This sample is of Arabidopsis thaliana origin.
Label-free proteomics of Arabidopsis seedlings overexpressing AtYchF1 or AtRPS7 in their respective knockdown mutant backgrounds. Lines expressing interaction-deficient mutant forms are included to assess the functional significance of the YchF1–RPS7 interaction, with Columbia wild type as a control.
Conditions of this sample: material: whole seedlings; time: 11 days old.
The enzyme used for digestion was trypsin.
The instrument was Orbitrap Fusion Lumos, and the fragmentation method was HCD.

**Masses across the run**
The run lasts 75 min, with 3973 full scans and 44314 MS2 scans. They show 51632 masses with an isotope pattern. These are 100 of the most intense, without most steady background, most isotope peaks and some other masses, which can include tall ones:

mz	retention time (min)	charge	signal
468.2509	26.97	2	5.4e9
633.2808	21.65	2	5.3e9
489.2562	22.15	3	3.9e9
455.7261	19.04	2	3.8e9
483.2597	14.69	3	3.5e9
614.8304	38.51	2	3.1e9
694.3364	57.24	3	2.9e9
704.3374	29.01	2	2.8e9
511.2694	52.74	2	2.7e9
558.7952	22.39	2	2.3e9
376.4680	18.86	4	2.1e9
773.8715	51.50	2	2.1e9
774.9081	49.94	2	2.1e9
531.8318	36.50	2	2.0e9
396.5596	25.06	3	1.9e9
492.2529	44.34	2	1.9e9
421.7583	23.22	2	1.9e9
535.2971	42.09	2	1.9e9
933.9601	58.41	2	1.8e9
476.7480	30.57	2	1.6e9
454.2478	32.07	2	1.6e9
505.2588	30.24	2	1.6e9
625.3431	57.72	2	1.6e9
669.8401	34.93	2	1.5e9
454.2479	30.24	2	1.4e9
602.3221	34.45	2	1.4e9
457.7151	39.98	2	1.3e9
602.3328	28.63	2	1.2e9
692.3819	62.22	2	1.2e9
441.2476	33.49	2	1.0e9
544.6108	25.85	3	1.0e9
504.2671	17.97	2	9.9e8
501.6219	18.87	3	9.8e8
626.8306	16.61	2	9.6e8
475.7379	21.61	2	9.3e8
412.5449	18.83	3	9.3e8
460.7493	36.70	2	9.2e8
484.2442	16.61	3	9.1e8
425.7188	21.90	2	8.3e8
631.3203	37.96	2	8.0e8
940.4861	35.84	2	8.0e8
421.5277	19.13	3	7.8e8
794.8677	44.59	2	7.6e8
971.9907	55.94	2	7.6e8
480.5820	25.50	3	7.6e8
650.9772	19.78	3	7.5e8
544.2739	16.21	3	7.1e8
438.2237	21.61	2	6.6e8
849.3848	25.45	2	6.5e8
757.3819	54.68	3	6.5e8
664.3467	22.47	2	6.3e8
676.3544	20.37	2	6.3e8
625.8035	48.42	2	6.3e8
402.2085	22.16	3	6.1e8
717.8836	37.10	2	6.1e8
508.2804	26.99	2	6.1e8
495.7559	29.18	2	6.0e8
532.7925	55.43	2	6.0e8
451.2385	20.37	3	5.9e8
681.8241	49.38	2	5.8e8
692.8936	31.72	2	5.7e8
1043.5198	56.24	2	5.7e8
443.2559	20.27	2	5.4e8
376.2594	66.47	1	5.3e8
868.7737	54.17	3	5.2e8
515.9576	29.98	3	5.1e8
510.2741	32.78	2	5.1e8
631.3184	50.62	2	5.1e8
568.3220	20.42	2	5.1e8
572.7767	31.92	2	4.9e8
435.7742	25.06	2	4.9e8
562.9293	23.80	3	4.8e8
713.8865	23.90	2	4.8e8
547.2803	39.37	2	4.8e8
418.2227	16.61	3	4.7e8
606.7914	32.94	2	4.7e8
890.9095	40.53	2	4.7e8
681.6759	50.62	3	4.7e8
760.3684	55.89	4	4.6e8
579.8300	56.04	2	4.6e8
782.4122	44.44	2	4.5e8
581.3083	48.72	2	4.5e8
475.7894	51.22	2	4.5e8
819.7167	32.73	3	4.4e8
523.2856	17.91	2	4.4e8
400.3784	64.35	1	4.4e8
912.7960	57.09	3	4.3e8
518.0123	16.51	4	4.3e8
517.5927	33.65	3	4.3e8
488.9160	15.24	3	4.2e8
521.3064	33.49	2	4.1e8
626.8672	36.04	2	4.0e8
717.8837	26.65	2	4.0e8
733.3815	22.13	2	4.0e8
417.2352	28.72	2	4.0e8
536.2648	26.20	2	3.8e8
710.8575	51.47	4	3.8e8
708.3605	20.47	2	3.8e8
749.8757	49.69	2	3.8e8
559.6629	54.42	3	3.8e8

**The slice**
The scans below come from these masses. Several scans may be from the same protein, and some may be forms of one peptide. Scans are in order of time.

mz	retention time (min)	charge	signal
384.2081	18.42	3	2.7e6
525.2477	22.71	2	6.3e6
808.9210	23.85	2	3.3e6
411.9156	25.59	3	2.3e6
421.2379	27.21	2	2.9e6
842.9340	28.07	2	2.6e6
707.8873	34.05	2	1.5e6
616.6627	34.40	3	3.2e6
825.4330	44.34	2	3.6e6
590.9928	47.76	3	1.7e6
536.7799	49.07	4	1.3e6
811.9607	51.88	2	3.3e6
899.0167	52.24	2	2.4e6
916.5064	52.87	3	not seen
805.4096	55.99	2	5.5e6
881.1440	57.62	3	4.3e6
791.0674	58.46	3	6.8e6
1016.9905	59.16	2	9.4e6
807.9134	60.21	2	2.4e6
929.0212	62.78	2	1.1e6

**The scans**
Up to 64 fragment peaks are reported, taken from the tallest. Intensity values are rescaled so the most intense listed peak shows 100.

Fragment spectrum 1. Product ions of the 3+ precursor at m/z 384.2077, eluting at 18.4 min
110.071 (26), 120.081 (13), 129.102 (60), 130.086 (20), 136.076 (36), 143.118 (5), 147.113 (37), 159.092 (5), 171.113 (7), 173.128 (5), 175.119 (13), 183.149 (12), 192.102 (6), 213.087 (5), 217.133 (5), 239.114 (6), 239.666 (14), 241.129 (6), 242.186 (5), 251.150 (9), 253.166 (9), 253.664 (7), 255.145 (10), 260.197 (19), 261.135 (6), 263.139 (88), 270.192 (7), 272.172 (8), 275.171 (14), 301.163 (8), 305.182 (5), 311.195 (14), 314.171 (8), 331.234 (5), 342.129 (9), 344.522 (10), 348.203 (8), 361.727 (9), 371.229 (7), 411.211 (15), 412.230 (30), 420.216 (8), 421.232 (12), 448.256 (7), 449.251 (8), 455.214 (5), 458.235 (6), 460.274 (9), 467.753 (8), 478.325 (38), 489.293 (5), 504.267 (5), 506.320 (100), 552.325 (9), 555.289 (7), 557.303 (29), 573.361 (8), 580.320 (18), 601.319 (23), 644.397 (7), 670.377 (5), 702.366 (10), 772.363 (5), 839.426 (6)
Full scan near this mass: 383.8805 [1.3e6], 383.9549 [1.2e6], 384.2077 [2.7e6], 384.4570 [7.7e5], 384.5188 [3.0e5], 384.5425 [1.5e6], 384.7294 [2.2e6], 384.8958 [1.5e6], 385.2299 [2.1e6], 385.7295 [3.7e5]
Peptide matches:
#1 TPLHTPDELK	99%
Assigned peaks:
- 147.113: y1 +K
- 260.197: y2 +L
- 504.267: y4 +DE
- 601.319: y5 +P
- 301.163: y5^2
- 702.366: y6 +T
- 839.426: y7 +H
- 420.216: y7^2
- 449.251: b4
- 129.102: y1-H2O
- 130.086: y1-NH3
- 242.186: y2-H2O
- 371.229: y3-H2O
- 411.211: y7-H2O^2
- 467.753: y8-H2O^2
- 171.113: a2
- 342.129: int PDE
- 348.203: int PLH
- 455.214: int PDEL
- 110.071: imm. H

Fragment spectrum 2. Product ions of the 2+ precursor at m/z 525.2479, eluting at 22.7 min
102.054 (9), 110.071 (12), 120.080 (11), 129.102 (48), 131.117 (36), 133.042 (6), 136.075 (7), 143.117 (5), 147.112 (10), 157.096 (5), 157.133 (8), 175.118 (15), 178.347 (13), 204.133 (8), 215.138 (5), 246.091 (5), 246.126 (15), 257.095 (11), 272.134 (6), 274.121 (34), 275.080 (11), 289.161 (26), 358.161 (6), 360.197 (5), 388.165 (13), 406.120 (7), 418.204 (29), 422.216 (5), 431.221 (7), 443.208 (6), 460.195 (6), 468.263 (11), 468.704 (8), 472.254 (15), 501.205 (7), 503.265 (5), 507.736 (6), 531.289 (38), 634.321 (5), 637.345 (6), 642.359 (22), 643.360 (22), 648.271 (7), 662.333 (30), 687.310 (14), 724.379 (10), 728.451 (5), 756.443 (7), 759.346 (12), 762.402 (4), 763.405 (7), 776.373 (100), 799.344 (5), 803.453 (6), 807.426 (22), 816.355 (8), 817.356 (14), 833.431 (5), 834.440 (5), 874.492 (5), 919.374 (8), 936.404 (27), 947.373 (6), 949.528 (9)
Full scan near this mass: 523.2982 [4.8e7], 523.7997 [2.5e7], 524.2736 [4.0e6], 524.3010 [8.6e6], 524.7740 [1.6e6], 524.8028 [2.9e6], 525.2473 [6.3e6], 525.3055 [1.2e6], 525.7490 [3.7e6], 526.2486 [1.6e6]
Peptide matches:
#1 LC[+57.0215]NMLEGGR	99%
Assigned peaks:
- 175.118: y1 +R
- 289.161: y3 +GG
- 418.204: y4 +E
- 531.289: y5 +L
- 662.333: y6 +M
- 776.373: y7 +N
- 936.404: y8 +C[+57.0215]
- 468.704: y8^2
- 274.121: b2 +LC[+57.0215]
- 388.165: b3 +N
- 272.134: y3-NH3
- 759.346: y7-NH3
- 919.374: y8-NH3
- 460.195: y8-NH3^2
- 246.126: a2
- 246.091: int NM
- 275.080: int C[+57.0215]N
- 406.120: int C[+57.0215]NM
- 102.054: imm. E
- 133.042: imm. C(cam)

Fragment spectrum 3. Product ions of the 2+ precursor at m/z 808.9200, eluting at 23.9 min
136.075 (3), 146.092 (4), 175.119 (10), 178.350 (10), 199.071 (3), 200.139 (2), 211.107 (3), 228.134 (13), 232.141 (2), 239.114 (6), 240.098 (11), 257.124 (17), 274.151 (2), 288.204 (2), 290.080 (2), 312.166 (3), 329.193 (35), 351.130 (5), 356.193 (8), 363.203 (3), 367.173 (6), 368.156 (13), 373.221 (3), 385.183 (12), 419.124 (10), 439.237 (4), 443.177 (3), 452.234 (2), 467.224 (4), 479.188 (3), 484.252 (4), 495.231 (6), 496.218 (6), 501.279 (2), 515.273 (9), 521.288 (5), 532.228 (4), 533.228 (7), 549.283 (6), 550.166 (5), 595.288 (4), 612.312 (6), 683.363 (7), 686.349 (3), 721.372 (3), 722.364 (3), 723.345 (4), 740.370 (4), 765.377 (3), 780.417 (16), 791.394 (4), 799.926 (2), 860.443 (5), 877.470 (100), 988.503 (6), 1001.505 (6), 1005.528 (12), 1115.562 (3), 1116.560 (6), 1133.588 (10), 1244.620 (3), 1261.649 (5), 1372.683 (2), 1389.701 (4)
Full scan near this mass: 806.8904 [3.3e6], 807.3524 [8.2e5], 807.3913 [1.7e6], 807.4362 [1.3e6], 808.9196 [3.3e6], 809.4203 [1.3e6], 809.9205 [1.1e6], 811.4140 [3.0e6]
Peptide matches:
#1 VQQQQQPPPAWPGR	99%
Assigned peaks:
- 175.119: y1 +R
- 232.141: y2 +G
- 329.193: y3 +P
- 515.273: y4 +W
- 683.363: y6 +PA
- 780.417: y7 +P
- 877.470: y8 +P
- 439.237: y8^2
- 1005.528: y9 +Q
- 1133.588: y10 +Q
- 1261.649: y11 +Q
- 1389.701: y12 +Q
- 228.134: b2 +VQ
- 356.193: b3 +Q
- 484.252: b4 +Q
- 612.312: b5 +Q
- 740.370: b6 +Q
- 312.166: y3-NH3
- 860.443: y8-NH3
- 988.503: y9-NH3
- 1116.560: y10-NH3
- 1244.620: y11-NH3
- 1372.683: y12-NH3
- 211.107: b2-NH3
- 467.224: b4-NH3
- 595.288: b5-NH3
- 722.364: b6-H2O
- 723.345: b6-NH3
- 200.139: a2
- 257.124: int QQ
- 363.203: int PPPA
- 385.183: int QQQ
- 549.283: int PPPAW

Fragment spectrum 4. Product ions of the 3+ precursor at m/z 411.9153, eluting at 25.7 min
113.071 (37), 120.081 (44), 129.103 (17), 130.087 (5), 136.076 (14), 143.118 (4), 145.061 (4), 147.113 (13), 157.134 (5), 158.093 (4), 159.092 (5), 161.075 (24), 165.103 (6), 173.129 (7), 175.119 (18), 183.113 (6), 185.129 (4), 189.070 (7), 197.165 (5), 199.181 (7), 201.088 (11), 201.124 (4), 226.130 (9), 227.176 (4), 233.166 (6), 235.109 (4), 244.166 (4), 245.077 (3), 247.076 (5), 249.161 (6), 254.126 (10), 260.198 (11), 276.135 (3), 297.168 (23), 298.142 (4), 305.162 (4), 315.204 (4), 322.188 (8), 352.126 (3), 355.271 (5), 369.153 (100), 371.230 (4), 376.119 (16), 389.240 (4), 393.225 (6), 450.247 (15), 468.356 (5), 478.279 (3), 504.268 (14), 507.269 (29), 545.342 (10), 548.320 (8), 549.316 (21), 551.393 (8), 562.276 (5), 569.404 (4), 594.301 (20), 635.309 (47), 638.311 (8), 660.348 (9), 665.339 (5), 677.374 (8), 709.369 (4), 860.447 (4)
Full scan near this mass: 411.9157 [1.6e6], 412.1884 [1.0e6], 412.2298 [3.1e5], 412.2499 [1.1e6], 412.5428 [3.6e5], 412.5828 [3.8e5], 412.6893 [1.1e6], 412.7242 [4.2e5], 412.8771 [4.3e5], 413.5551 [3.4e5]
Peptide matches:
#1 KIILTASGGAFR	99%
Assigned peaks:
- 175.119: y1 +R
- 322.188: y2 +F
- 393.225: y3 +A
- 450.247: y4 +G
- 507.269: y5 +G
- 594.301: y6 +S
- 665.339: y7 +A
- 355.271: b3 +KII
- 468.356: b4 +L
- 569.404: b5 +T
- 158.093: y1-NH3
- 305.162: y2-NH3
- 551.393: b5-H2O
- 276.135: int GAF
- 120.081: imm. F

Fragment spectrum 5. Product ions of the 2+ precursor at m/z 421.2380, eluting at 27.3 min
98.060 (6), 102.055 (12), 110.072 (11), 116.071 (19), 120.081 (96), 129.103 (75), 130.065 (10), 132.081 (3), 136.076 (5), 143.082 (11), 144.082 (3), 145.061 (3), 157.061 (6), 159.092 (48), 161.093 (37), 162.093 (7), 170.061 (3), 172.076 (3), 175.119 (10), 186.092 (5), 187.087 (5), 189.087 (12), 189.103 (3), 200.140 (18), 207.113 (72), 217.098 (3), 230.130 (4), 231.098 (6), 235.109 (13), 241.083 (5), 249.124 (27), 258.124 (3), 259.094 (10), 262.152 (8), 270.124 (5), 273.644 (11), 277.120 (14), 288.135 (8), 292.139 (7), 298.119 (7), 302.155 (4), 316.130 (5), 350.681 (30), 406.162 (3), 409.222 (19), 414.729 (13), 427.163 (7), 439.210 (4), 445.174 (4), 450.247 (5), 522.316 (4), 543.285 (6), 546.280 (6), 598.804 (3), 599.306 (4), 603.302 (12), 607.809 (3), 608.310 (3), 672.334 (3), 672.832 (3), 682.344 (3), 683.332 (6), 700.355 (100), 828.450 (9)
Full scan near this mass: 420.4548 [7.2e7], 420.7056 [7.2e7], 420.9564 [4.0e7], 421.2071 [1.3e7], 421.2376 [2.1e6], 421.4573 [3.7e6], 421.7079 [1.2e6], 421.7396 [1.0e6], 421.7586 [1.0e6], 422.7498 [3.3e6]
Peptide matches: no reliable match
Several fragments fit a peptide of similar m/z: TSFEEWAKPGHFSR (4+), giving y1 175.119, b2 189.087, y2 262.152, y3 409.222, y4 546.280, y5 603.302, y6 700.355, y7 828.450

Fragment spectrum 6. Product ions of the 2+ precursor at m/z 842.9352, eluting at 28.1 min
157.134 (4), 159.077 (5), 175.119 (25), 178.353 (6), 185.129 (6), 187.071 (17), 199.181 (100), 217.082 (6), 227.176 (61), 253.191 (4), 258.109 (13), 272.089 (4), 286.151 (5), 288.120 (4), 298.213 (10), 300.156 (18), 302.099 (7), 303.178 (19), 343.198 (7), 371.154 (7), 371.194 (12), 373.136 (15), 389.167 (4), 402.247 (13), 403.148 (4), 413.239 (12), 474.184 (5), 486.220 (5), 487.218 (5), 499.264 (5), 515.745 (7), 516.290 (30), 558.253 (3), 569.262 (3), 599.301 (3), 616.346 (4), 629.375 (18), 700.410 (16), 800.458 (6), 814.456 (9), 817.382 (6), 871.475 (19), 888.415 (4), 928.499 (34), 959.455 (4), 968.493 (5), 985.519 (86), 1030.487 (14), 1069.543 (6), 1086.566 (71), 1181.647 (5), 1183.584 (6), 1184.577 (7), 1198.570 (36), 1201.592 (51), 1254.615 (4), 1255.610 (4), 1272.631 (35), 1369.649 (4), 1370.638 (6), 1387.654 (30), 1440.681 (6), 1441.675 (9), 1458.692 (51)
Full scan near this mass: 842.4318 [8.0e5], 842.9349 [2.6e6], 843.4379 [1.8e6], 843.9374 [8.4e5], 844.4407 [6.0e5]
Peptide matches:
#1 IIADADTGGGNALNVQR	99%
Assigned peaks:
- 175.119: y1 +R
- 303.178: y2 +Q
- 402.247: y3 +V
- 516.290: y4 +N
- 629.375: y5 +L
- 700.410: y6 +A
- 814.456: y7 +N
- 871.475: y8 +G
- 928.499: y9 +G
- 985.519: y10 +G
- 1086.566: y11 +T
- 1201.592: y12 +D
- 1272.631: y13 +A
- 1387.654: y14 +D
- 1458.692: y15 +A
- 227.176: b2 +II
- 298.213: b3 +A
- 413.239: b4 +D
- 599.301: b6 +AD
- 286.151: y2-NH3
- 499.264: y4-NH3
- 968.493: y10-NH3
- 1069.543: y11-NH3
- 1183.584: y12-H2O
- 1184.577: y12-NH3
- 1254.615: y13-H2O
- 1255.610: y13-NH3
- 1369.649: y14-H2O
- 1370.638: y14-NH3
- 1440.681: y15-H2O
- 1441.675: y15-NH3
- 199.181: a2
- 157.134: int IA-CO
- 159.077: int TG
- 185.129: int IA
- 187.071: int AD
- 217.082: int DT
- 258.109: int ADA
- 288.120: int ADT
- 300.156: int IAD
- 302.099: int DAD
- 371.194: int IADA
- 373.136: int ADAD
- 403.148: int DADT

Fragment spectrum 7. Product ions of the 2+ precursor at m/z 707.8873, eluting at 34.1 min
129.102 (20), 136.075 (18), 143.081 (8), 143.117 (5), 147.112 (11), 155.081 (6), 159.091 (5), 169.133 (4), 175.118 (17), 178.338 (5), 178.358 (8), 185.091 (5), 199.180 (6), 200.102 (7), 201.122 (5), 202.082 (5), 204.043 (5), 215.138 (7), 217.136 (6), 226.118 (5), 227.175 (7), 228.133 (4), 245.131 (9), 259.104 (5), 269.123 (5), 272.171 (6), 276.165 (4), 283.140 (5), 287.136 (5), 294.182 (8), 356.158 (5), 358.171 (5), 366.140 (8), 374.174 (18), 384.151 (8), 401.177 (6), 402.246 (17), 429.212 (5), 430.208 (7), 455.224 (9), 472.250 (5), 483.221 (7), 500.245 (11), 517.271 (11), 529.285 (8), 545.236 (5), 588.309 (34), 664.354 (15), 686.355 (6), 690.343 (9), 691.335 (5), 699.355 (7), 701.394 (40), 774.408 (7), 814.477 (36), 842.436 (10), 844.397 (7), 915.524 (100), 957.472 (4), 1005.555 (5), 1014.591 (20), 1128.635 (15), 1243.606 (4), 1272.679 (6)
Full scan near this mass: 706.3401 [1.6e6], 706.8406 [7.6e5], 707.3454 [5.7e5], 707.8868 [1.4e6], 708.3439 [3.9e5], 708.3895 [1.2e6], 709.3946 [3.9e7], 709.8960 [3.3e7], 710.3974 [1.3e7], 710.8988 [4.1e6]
Peptide matches:
#1 AAGSNVTLLADQVR	99%
Assigned peaks:
- 175.118: y1 +R
- 402.246: y3 +QV
- 517.271: y4 +D
- 588.309: y5 +A
- 701.394: y6 +L
- 814.477: y7 +L
- 915.524: y8 +T
- 1014.591: y9 +V
- 1128.635: y10 +N
- 1272.679: y12 +GS
- 143.081: b2 +AA
- 200.102: b3 +G
- 287.136: b4 +S
- 401.177: b5 +N
- 500.245: b6 +V
- 269.123: b4-H2O
- 384.151: b5-NH3
- 483.221: b6-NH3
- 472.250: a6
- 199.180: int LL-CO
- 201.122: int VT
- 202.082: int SN
- 215.138: int TL
- 227.175: int LL
- 228.133: int QV
- 259.104: int GSN
- 358.171: int GSNV

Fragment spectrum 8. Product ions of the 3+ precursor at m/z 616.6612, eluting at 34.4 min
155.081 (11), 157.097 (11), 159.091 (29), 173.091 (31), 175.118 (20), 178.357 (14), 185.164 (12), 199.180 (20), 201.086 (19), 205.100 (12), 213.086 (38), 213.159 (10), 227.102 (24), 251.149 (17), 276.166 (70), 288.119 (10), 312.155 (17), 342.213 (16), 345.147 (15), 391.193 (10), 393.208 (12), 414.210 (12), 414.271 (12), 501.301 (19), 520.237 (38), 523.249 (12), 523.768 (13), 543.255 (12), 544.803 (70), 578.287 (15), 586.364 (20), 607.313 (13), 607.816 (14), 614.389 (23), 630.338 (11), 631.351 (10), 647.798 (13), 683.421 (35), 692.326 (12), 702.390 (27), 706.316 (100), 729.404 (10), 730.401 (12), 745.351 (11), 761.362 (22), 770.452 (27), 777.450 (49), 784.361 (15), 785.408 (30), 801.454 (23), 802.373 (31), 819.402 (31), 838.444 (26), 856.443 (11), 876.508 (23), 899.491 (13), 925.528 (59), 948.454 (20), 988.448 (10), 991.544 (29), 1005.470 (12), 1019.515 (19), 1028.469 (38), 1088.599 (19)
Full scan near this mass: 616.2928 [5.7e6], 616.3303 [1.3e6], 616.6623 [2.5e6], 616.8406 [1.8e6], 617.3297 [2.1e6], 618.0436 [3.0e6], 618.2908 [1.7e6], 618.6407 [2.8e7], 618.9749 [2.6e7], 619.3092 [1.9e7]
Peptide matches:
#1 TASEAFSTKPVVMINPR	90%
Assigned peaks:
- 175.118: y1 +R
- 630.338: y5
- 729.404: y6 +V
- 925.528: y8 +PV
- 730.401: y13^2
- 838.444: y15^2 +SE
- 173.091: b2 +TA
- 155.081: b2-H2O
Probably co-isolated: IHYETTGPEIWEDTR (3+), giving b2 251.149, y2 276.166, y3 391.193, b3 414.210, y4 520.237, b4 543.255, y5 706.316, b6 745.351, b7 802.373, y6 819.402, b9 1028.469

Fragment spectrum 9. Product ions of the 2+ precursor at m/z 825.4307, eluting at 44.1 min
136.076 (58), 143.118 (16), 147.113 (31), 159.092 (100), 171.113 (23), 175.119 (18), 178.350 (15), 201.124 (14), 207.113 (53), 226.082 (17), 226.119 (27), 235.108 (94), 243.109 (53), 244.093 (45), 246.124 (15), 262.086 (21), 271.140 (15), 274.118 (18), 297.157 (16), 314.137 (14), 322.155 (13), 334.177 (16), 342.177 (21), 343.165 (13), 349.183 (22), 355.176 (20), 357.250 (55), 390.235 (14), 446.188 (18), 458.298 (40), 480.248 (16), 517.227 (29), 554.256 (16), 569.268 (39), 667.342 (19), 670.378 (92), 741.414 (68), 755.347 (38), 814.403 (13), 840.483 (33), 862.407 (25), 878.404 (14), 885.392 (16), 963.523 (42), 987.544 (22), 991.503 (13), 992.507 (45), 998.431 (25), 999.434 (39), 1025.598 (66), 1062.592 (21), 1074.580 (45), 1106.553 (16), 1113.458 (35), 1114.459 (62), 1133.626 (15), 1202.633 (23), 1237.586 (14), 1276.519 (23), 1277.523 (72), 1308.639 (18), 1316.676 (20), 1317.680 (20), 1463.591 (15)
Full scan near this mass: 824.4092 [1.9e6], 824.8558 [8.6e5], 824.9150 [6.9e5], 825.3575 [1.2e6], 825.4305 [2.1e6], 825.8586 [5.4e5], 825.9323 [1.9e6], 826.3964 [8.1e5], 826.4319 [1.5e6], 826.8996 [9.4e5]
Peptide matches:
#1 YAVNGASFVAPDTPLK	99%
Assigned peaks:
- 147.113: y1 +K
- 357.250: y3 +PL
- 458.298: y4 +T
- 670.378: y6 +PD
- 741.414: y7 +A
- 840.483: y8 +V
- 987.544: y9 +F
- 1074.580: y10 +S
- 1202.633: y12 +GA
- 1316.676: y13 +N
- 235.108: b2 +YA
- 334.177: b3 +V
- 207.113: a2
- 243.109: int NGA
- 271.140: int VNG
- 314.137: int PDT
- 342.177: int AVNG
- 136.076: imm. Y
- 1317.680: y13 isotope

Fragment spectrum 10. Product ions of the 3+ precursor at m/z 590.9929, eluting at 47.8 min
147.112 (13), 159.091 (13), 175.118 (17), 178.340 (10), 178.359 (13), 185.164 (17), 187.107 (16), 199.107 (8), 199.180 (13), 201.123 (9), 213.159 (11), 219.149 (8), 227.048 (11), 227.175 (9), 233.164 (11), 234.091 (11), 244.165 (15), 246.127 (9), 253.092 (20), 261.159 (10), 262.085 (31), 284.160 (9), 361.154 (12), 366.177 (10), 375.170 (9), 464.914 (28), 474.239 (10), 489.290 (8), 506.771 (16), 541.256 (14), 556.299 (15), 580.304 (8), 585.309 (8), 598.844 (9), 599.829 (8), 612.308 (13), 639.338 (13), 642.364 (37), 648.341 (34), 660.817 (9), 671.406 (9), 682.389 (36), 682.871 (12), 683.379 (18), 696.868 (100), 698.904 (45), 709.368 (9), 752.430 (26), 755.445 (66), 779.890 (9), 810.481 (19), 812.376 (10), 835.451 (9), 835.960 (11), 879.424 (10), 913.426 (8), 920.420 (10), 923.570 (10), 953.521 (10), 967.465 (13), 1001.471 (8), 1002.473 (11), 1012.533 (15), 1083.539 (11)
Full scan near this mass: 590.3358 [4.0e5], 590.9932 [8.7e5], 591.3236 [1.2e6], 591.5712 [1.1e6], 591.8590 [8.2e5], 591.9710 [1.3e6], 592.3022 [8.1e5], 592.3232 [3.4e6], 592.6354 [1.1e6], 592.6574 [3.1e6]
Peptide matches:
#1 TC[+57.0215]LLSC[+57.0215]LIKPLNNPK	99%
Assigned peaks:
- 147.112: y1 +K
- 244.165: y2 +P
- 682.389: y6
- 810.481: y7 +K
- 923.570: y8 +I
- 598.844: y10^2 +C[+57.0215]L
- 642.364: y11^2 +S
- 698.904: y12^2 +L
- 755.445: y13^2 +L
- 835.451: y14^2 +C[+57.0215]
- 262.085: b2 +TC[+57.0215]
- 375.170: b3 +L
- 234.091: a2
- 585.309: p-NH3^3
- 361.154: int LSC[+57.0215]
- 474.239: int C[+57.0215]LLS
- 835.960: y14^2 isotope

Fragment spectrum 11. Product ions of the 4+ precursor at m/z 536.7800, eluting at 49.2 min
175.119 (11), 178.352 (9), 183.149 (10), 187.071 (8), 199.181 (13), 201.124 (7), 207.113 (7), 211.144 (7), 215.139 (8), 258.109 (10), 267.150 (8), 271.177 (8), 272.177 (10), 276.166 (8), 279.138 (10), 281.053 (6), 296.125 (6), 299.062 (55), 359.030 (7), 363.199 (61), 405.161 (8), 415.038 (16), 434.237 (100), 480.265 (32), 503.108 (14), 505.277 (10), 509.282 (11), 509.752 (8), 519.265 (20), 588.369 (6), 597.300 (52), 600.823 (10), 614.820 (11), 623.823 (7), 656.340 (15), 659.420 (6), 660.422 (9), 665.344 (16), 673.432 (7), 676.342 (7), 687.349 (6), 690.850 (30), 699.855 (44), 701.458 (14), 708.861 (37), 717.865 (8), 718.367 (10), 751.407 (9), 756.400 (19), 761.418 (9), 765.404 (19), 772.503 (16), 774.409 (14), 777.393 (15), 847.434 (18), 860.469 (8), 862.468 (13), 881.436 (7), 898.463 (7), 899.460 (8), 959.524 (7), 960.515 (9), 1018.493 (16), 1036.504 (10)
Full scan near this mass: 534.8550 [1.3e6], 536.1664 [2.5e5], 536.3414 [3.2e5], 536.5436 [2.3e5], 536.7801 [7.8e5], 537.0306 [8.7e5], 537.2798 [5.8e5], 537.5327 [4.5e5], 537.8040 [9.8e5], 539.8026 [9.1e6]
Peptide matches:
#1 EMGFHLIAHPLTSLYASTR	99%
Assigned peaks:
- 175.119: y1 +R
- 276.166: y2 +T
- 363.199: y3 +S
- 434.237: y4 +A
- 597.300: y5 +Y
- 898.463: y8 +TSL
- 1036.504: b9
- 623.823: b11^2 +PL
- 717.865: b13^2 +TS
- 774.409: b14^2 +L
- 881.436: b8-H2O
- 1018.493: b9-H2O
- 509.752: b9-H2O^2
- 614.820: b11-H2O^2
- 665.344: b12-H2O^2
- 708.861: b13-H2O^2
- 765.404: b14-H2O^2
- 183.149: int PL-CO
- 201.124: int SL
- 211.144: int PL
- 215.139: int LT
- 718.367: b13^2 isotope
- 899.460: y8 isotope

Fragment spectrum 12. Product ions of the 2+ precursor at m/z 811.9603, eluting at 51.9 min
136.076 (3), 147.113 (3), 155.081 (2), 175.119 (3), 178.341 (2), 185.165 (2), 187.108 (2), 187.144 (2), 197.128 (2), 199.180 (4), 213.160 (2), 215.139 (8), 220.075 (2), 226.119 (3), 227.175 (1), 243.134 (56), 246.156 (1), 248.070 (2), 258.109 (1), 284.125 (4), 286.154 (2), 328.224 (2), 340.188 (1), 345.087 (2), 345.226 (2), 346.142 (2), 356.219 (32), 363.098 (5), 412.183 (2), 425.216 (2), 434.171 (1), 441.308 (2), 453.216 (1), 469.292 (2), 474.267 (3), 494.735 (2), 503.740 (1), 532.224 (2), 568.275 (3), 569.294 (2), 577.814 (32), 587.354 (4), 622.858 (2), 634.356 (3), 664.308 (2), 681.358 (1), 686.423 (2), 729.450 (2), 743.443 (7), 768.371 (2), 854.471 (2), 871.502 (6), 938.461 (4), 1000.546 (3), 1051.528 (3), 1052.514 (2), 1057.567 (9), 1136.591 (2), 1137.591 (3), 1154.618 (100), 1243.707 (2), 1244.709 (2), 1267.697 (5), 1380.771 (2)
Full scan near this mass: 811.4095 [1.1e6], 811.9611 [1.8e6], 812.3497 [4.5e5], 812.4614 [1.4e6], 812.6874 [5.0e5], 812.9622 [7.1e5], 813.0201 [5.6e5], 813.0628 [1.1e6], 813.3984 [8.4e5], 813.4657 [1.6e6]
Peptide matches:
#1 LEIIPGEQGVIEVAR	99%
Assigned peaks:
- 175.119: y1 +R
- 246.156: y2 +A
- 345.226: y3 +V
- 474.267: y4 +E
- 587.354: y5 +I
- 686.423: y6 +V
- 743.443: y7 +G
- 871.502: y8 +Q
- 1000.546: y9 +E
- 1057.567: y10 +G
- 1154.618: y11 +P
- 577.814: y11^2
- 1267.697: y12 +I
- 634.356: y12^2
- 243.134: b2 +LE
- 356.219: b3 +I
- 854.471: y8-NH3
- 1137.591: y11-NH3
- 569.294: y11-NH3^2
- 215.139: a2
- 328.224: a3
- 155.081: int PG
- 185.165: int VI-CO
- 199.180: int II-CO
- 213.160: int VI
- 227.175: int II
- 258.109: int EQ
- 284.125: int PGE
- 412.183: int PGEQ
- 568.275: int PGEQGV

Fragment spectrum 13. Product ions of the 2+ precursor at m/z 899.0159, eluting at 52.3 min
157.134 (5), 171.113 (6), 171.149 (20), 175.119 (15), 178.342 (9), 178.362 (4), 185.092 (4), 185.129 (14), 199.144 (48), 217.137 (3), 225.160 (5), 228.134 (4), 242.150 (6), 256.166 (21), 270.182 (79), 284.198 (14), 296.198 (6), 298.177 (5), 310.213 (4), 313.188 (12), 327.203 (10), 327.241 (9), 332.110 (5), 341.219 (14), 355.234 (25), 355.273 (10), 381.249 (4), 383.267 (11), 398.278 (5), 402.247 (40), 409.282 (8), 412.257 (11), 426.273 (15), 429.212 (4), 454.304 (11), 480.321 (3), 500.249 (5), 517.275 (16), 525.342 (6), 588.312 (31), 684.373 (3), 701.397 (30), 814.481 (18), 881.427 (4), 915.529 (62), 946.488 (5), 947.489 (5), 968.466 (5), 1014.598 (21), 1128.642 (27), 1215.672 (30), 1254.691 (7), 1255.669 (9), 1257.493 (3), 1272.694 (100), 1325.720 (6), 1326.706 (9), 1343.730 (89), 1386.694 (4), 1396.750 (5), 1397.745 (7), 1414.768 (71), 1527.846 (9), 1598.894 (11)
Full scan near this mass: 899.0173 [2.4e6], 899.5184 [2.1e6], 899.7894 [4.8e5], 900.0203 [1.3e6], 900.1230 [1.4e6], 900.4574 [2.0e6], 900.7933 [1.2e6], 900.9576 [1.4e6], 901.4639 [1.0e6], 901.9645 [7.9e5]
Relative to scan 7, this peptide measures about 382.26 Da heavier. The peaks in common include scan 7's y4, y5, y6, y7, y8, y9, y10 and y12. Moved by the same mass: scan 7's b2 to 525.342 (b6 here).
Peptide matches:
#1 VVALAAGSNVTLLADQVR	99%
Assigned peaks:
- 175.119: y1 +R
- 402.247: y3 +QV
- 517.275: y4 +D
- 588.312: y5 +A
- 701.397: y6 +L
- 814.481: y7 +L
- 915.529: y8 +T
- 1014.598: y9 +V
- 1128.642: y10 +N
- 1215.672: y11 +S
- 1272.694: y12 +G
- 1343.730: y13 +A
- 1414.768: y14 +A
- 1527.846: y15 +L
- 1598.894: y16 +A
- 199.144: b2 +VV
- 270.182: b3 +A
- 383.267: b4 +L
- 454.304: b5 +A
- 525.342: b6 +A
- 500.249: y4-NH3
- 684.373: y6-NH3
- 1254.691: y12-H2O
- 1255.669: y12-NH3
- 1325.720: y13-H2O
- 1326.706: y13-NH3
- 1396.750: y14-H2O
- 1397.745: y14-NH3
- 171.149: a2
- 355.273: a4
- 157.134: int AL-CO
- 171.113: int VA
- 185.129: int AL
- 228.134: int QV
- 256.166: int ALA
- 284.198: int VAL
- 313.188: int LAAG
- 327.203: int ALAA
- 355.234: int VALA

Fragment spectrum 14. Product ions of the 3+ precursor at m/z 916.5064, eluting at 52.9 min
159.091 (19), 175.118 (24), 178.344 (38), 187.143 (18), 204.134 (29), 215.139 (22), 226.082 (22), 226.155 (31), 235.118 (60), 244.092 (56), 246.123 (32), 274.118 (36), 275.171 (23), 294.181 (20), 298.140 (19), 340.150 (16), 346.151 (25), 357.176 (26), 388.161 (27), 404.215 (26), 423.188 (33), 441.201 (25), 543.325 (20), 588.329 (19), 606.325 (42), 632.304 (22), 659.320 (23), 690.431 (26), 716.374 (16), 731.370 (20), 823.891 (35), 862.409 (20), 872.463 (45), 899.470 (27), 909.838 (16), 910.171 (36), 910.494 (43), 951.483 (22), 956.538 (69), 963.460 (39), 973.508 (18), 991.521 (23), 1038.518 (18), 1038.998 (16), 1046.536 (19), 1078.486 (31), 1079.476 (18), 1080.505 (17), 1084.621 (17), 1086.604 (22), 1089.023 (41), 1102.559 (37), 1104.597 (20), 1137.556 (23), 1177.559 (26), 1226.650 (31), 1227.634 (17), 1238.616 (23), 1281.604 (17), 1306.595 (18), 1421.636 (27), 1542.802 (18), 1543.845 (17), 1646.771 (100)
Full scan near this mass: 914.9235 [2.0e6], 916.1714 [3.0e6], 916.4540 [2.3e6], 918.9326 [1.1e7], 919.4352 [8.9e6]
Peptide matches:
#1 HPEAVTVVTGIVGC[+57.0215]AGLKPTVAAIEAGK as its M+2 isotope	90%
Assigned peaks:
- 204.134: y2 +GK
- 275.171: y3 +A
- 404.215: y4 +E
- 588.329: y6 +AI
- 956.538: y10
- 1084.621: y11 +K
- 1542.802: y16
- 235.118: b2 +HP
- 991.521: b10
- 1104.597: b11 +I
- 346.151: b3-H2O
- 716.374: b7-H2O
- 973.508: b10-H2O
- 1086.604: b11-H2O
- 1227.634: b25-NH3^2
- 909.838: p-H2O^3
- 910.171: p-NH3^3
- 298.140: int PEA
- 388.161: int VGC[+57.0215]A

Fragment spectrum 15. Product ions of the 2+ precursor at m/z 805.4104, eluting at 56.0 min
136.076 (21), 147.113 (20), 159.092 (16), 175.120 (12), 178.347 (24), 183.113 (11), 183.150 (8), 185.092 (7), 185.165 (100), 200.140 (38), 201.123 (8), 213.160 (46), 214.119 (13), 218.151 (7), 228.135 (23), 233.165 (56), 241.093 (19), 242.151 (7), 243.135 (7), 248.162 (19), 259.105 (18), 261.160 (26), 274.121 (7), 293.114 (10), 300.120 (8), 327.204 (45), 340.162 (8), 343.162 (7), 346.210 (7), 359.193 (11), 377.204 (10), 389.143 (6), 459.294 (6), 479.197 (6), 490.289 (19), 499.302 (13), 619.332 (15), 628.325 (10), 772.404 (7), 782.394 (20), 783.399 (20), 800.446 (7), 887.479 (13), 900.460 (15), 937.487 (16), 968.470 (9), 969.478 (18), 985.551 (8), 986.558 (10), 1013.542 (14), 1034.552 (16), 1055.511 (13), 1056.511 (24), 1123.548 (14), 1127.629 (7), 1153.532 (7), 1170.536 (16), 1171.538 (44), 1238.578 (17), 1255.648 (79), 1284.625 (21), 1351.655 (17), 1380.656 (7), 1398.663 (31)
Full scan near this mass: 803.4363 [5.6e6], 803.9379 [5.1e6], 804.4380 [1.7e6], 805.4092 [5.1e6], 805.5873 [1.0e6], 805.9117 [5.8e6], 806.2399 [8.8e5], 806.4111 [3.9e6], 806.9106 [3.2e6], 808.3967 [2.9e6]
Peptide matches:
#1 LVNLDSWYELETK	99%
Assigned peaks:
- 147.113: y1 +K
- 248.162: y2 +T
- 377.204: y3 +E
- 490.289: y4 +L
- 619.332: y5 +E
- 782.394: y6 +Y
- 968.470: y7 +W
- 1055.511: y8 +S
- 1170.536: y9 +D
- 213.160: b2 +LV
- 327.204: b3 +N
- 359.193: y3-H2O
- 185.165: a2
- 343.162: int NLD
- 479.197: int WYE
- 136.076: imm. Y
- 159.092: imm. W
- 783.399: y6 isotope

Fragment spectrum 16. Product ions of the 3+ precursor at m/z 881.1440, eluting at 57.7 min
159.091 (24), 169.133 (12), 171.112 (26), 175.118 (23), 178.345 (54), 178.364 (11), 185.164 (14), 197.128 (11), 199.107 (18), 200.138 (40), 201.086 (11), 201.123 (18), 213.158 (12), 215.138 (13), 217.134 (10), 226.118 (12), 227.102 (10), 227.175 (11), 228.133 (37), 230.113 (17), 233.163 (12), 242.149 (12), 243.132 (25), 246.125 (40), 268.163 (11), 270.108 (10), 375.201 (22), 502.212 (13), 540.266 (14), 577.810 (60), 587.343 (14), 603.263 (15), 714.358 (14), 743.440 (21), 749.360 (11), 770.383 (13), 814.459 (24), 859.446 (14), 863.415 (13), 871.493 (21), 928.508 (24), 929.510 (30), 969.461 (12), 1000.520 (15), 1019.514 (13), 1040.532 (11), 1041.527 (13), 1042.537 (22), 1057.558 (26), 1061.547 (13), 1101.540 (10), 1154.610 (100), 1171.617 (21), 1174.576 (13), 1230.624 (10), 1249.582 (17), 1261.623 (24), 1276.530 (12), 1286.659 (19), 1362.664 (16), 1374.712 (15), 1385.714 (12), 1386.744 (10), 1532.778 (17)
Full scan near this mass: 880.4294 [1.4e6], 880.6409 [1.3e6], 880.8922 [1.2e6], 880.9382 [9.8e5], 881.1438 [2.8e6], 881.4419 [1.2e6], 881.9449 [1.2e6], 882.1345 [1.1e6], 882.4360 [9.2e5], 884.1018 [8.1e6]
Against scan 12, the neutral mass is about 1018.50 Da heavier. The peaks in common include scan 12's y1, y5, y7, y8, y10, y11 and y11^2. Moved by the same mass: that scan's b2 to 1261.623 (b11 here), b3 to 1374.712 (b12 here).
Peptide matches:
#1 EALADLDYKLEIIPGEQGVIEVAR	90%
Assigned peaks:
- 175.118: y1 +R
- 587.343: y5
- 743.440: y7 +GV
- 871.493: y8 +Q
- 1057.558: y10 +GE
- 1154.610: y11 +P
- 577.810: y11^2
- 201.086: b2 +EA
- 1261.623: b11
- 1374.712: b12 +I
- 1040.532: y10-NH3
- 268.163: int IPG
- 1041.527: y10-NH3 isotope

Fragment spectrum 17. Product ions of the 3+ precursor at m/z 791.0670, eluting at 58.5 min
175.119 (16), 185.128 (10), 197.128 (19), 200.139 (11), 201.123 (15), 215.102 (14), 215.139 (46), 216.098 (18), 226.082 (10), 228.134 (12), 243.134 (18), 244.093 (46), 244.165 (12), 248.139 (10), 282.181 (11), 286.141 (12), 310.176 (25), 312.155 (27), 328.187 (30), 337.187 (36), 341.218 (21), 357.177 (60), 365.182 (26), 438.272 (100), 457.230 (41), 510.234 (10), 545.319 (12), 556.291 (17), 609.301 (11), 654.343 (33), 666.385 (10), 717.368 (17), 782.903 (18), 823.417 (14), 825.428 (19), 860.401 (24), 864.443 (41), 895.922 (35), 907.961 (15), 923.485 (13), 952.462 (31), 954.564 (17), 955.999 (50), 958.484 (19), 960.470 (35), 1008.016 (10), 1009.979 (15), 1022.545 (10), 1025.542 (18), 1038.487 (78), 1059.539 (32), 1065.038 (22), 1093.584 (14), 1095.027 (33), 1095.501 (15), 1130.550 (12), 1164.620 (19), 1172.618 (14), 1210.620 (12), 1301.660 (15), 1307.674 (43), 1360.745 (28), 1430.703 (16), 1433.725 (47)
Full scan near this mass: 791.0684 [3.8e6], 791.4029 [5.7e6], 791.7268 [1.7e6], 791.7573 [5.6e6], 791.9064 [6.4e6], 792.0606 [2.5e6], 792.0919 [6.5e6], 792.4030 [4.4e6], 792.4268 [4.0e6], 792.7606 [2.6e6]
Peptide matches:
#1 NELVTSPSLEEIVHYDLWAR	99%
Assigned peaks:
- 175.119: y1 +R
- 545.319: y4 +LWA
- 823.417: y6 +YD
- 960.470: y7 +H
- 1059.539: y8 +V
- 1172.618: y9 +I
- 1301.660: y10 +E
- 1430.703: y11 +E
- 864.443: y14^2 +PSL
- 907.961: y15^2 +S
- 958.484: y16^2 +T
- 1008.016: y17^2 +V
- 244.093: b2 +NE
- 357.177: b3 +L
- 226.082: b2-H2O
- 923.485: b9-H2O
- 216.098: a2
- 286.141: int TSP

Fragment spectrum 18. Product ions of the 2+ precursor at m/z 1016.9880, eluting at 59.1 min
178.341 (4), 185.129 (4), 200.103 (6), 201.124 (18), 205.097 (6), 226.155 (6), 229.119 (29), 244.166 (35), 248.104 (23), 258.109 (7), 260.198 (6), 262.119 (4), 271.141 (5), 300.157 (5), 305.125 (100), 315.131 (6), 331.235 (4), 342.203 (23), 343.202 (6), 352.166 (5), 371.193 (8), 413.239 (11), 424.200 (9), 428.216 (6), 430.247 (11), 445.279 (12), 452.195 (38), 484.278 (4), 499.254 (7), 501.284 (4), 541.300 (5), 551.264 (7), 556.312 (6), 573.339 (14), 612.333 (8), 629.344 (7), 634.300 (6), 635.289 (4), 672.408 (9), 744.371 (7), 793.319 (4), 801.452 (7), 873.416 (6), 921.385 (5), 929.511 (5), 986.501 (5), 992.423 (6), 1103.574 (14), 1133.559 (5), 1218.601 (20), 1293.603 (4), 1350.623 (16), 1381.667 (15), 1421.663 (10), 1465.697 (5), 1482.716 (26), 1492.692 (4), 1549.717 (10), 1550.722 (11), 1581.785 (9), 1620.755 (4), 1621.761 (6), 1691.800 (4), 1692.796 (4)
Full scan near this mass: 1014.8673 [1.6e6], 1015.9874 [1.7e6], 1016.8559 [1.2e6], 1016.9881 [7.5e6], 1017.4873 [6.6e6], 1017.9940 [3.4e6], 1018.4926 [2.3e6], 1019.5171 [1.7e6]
Peptide matches:
#1 DLIAAGAAGC[+57.0215]FLEDQAWPK	90%
Assigned peaks:
- 244.166: y2 +PK
- 430.247: y3 +W
- 501.284: y4 +A
- 629.344: y5 +Q
- 744.371: y6 +D
- 873.416: y7 +E
- 986.501: y8 +L
- 1133.559: y9 +F
- 1293.603: y10 +C[+57.0215]
- 1350.623: y11 +G
- 1421.663: y12 +A
- 1492.692: y13 +A
- 1549.717: y14 +G
- 1620.755: y15 +A
- 1691.800: y16 +A
- 229.119: b2 +DL
- 342.203: b3 +I
- 413.239: b4 +A
- 484.278: b5 +A
- 541.300: b6 +G
- 612.333: b7 +A
- 226.155: y2-H2O
- 201.124: a2
- 200.103: int AAG
- 271.141: int AAGA
- 315.131: int DQA
- 1550.722: y14 isotope
- 1621.761: y15 isotope
- 1692.796: y16 isotope

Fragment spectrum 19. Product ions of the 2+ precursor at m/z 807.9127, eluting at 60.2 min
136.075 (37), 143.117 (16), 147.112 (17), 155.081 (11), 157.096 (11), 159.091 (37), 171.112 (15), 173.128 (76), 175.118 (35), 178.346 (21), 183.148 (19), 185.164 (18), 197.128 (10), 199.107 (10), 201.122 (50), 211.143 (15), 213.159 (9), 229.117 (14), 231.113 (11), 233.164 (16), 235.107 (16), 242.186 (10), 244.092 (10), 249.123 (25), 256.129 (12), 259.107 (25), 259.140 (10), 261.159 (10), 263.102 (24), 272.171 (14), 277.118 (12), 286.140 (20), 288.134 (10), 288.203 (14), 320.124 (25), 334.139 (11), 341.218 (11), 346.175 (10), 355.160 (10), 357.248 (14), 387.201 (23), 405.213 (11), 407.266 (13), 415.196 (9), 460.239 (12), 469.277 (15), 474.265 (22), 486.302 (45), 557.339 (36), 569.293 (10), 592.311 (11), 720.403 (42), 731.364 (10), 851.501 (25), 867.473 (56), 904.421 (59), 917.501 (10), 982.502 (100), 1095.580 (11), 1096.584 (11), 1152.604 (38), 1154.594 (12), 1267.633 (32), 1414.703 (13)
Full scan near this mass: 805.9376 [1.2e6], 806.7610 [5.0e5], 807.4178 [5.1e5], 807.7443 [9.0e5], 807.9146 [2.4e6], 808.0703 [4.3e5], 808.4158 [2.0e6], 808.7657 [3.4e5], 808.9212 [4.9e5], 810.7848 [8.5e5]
Peptide matches:
#1 EFGVEAMPTFVFIK	90%
Assigned peaks:
- 147.112: y1 +K
- 407.266: y3 +FI
- 851.501: y7
- 277.118: b2 +EF
- 334.139: b3 +G
- 242.186: y2-H2O
- 259.107: b2-H2O
- 415.196: b4-H2O
- 249.123: a2

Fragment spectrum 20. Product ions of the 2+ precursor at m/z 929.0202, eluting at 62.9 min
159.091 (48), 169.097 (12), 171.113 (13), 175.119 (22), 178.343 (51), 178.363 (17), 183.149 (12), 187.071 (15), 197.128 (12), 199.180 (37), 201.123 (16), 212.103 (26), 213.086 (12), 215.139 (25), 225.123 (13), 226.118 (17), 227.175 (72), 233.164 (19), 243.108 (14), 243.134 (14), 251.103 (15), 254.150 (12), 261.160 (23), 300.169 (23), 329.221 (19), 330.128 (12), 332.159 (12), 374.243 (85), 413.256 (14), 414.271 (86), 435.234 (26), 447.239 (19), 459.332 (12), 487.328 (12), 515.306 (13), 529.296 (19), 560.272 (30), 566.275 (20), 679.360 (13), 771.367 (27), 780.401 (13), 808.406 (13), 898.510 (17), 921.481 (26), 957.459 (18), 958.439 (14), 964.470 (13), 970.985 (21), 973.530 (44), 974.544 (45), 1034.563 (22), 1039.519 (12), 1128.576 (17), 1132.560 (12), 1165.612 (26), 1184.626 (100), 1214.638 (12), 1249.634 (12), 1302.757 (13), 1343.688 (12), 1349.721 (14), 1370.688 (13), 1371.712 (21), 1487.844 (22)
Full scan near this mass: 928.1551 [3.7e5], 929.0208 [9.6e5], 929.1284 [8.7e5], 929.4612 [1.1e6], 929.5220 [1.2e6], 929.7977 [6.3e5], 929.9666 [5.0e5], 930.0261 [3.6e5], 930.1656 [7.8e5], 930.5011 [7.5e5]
Peptide matches:
#1 LLFLWPNPSFIDPAVK	90%
Assigned peaks:
- 414.271: y4
- 529.296: y5 +D
- 973.530: y9
- 1184.626: y11 +PN
- 227.175: b2 +LL
- 374.243: b3 +F
- 487.328: b4 +L
- 199.180: a2
- 459.332: a4
- 332.159: int PSF
- 447.239: int FLW
- 560.272: int PSFID
- 159.091: imm. W
Probably co-isolated: SYEEALMILELMPYR (2+), giving y1 175.119, b2 251.103, y3 435.234, y4 566.275, y5 679.360, y6 808.406, y7 921.481, y8 1034.563, y9 1165.612, y11 1349.721

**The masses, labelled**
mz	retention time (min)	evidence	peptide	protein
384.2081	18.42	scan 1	TPLHTPDELK	At1g21440 (Q501F7)
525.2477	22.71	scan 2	LC[+57.0215]NMLEGGR	At1g21440 (Q501F7)
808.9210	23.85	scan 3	VQQQQQPPPAWPGR	DXR
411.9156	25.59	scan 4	KIILTASGGAFR	DXR
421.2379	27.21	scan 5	unknown	-
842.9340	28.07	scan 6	IIADADTGGGNALNVQR	At1g21440 (Q501F7)
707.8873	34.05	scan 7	AAGSNVTLLADQVR	DXR
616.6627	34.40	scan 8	TASEAFSTKPVVMINPR	hypothetical protein (A0A384KMG1)
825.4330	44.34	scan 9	YAVNGASFVAPDTPLK	SKS4
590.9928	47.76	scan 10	TC[+57.0215]LLSC[+57.0215]LIKPLNNPK	hypothetical protein (A0A384KMG1)
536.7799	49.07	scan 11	EMGFHLIAHPLTSLYASTR	At1g21440 (Q501F7)
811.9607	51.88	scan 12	LEIIPGEQGVIEVAR	DXR
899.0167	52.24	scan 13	VVALAAGSNVTLLADQVR	DXR
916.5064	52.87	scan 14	HPEAVTVVTGIVGC[+57.0215]AGLKPTVAAIEAGK as its M+2 isotope	DXR
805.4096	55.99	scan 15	LVNLDSWYELETK	At1g21440 (Q501F7)
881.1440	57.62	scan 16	EALADLDYKLEIIPGEQGVIEVAR	DXR
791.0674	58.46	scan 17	NELVTSPSLEEIVHYDLWAR	DXR
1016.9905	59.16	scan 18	DLIAAGAAGC[+57.0215]FLEDQAWPK	At1g21440 (Q501F7)
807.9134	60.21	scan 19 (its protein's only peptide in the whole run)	EFGVEAMPTFVFIK	TRX4 (rests on one peptide)
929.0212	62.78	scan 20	LLFLWPNPSFIDPAVK	hypothetical protein (A0A384KMG1)

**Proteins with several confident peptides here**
- Scans 1, 2, 6, 11, 15 and 18: 6 peptides of At1g21440 (At1g21440, Q501F7). These scans cover residues 116-132, 136-154, 244-281 and 312-324 of its 336 residues.
- Scans 3, 4, 7, 12, 13, 14, 16 and 17: 8 peptides of 1-deoxy-D-xylulose 5-phosphate reductoisomerase, chloroplastic (DXR, Q9XFS9). These scans cover residues 54-67, 109-126, 146-197, 249-260 and 441-460 of its 477 residues.
- Scans 8, 10 and 20: 3 peptides of hypothetical protein (At3g20680, A0A384KMG1). These scans cover residues 85-99, 150-165 and 209-225 of its 338 residues.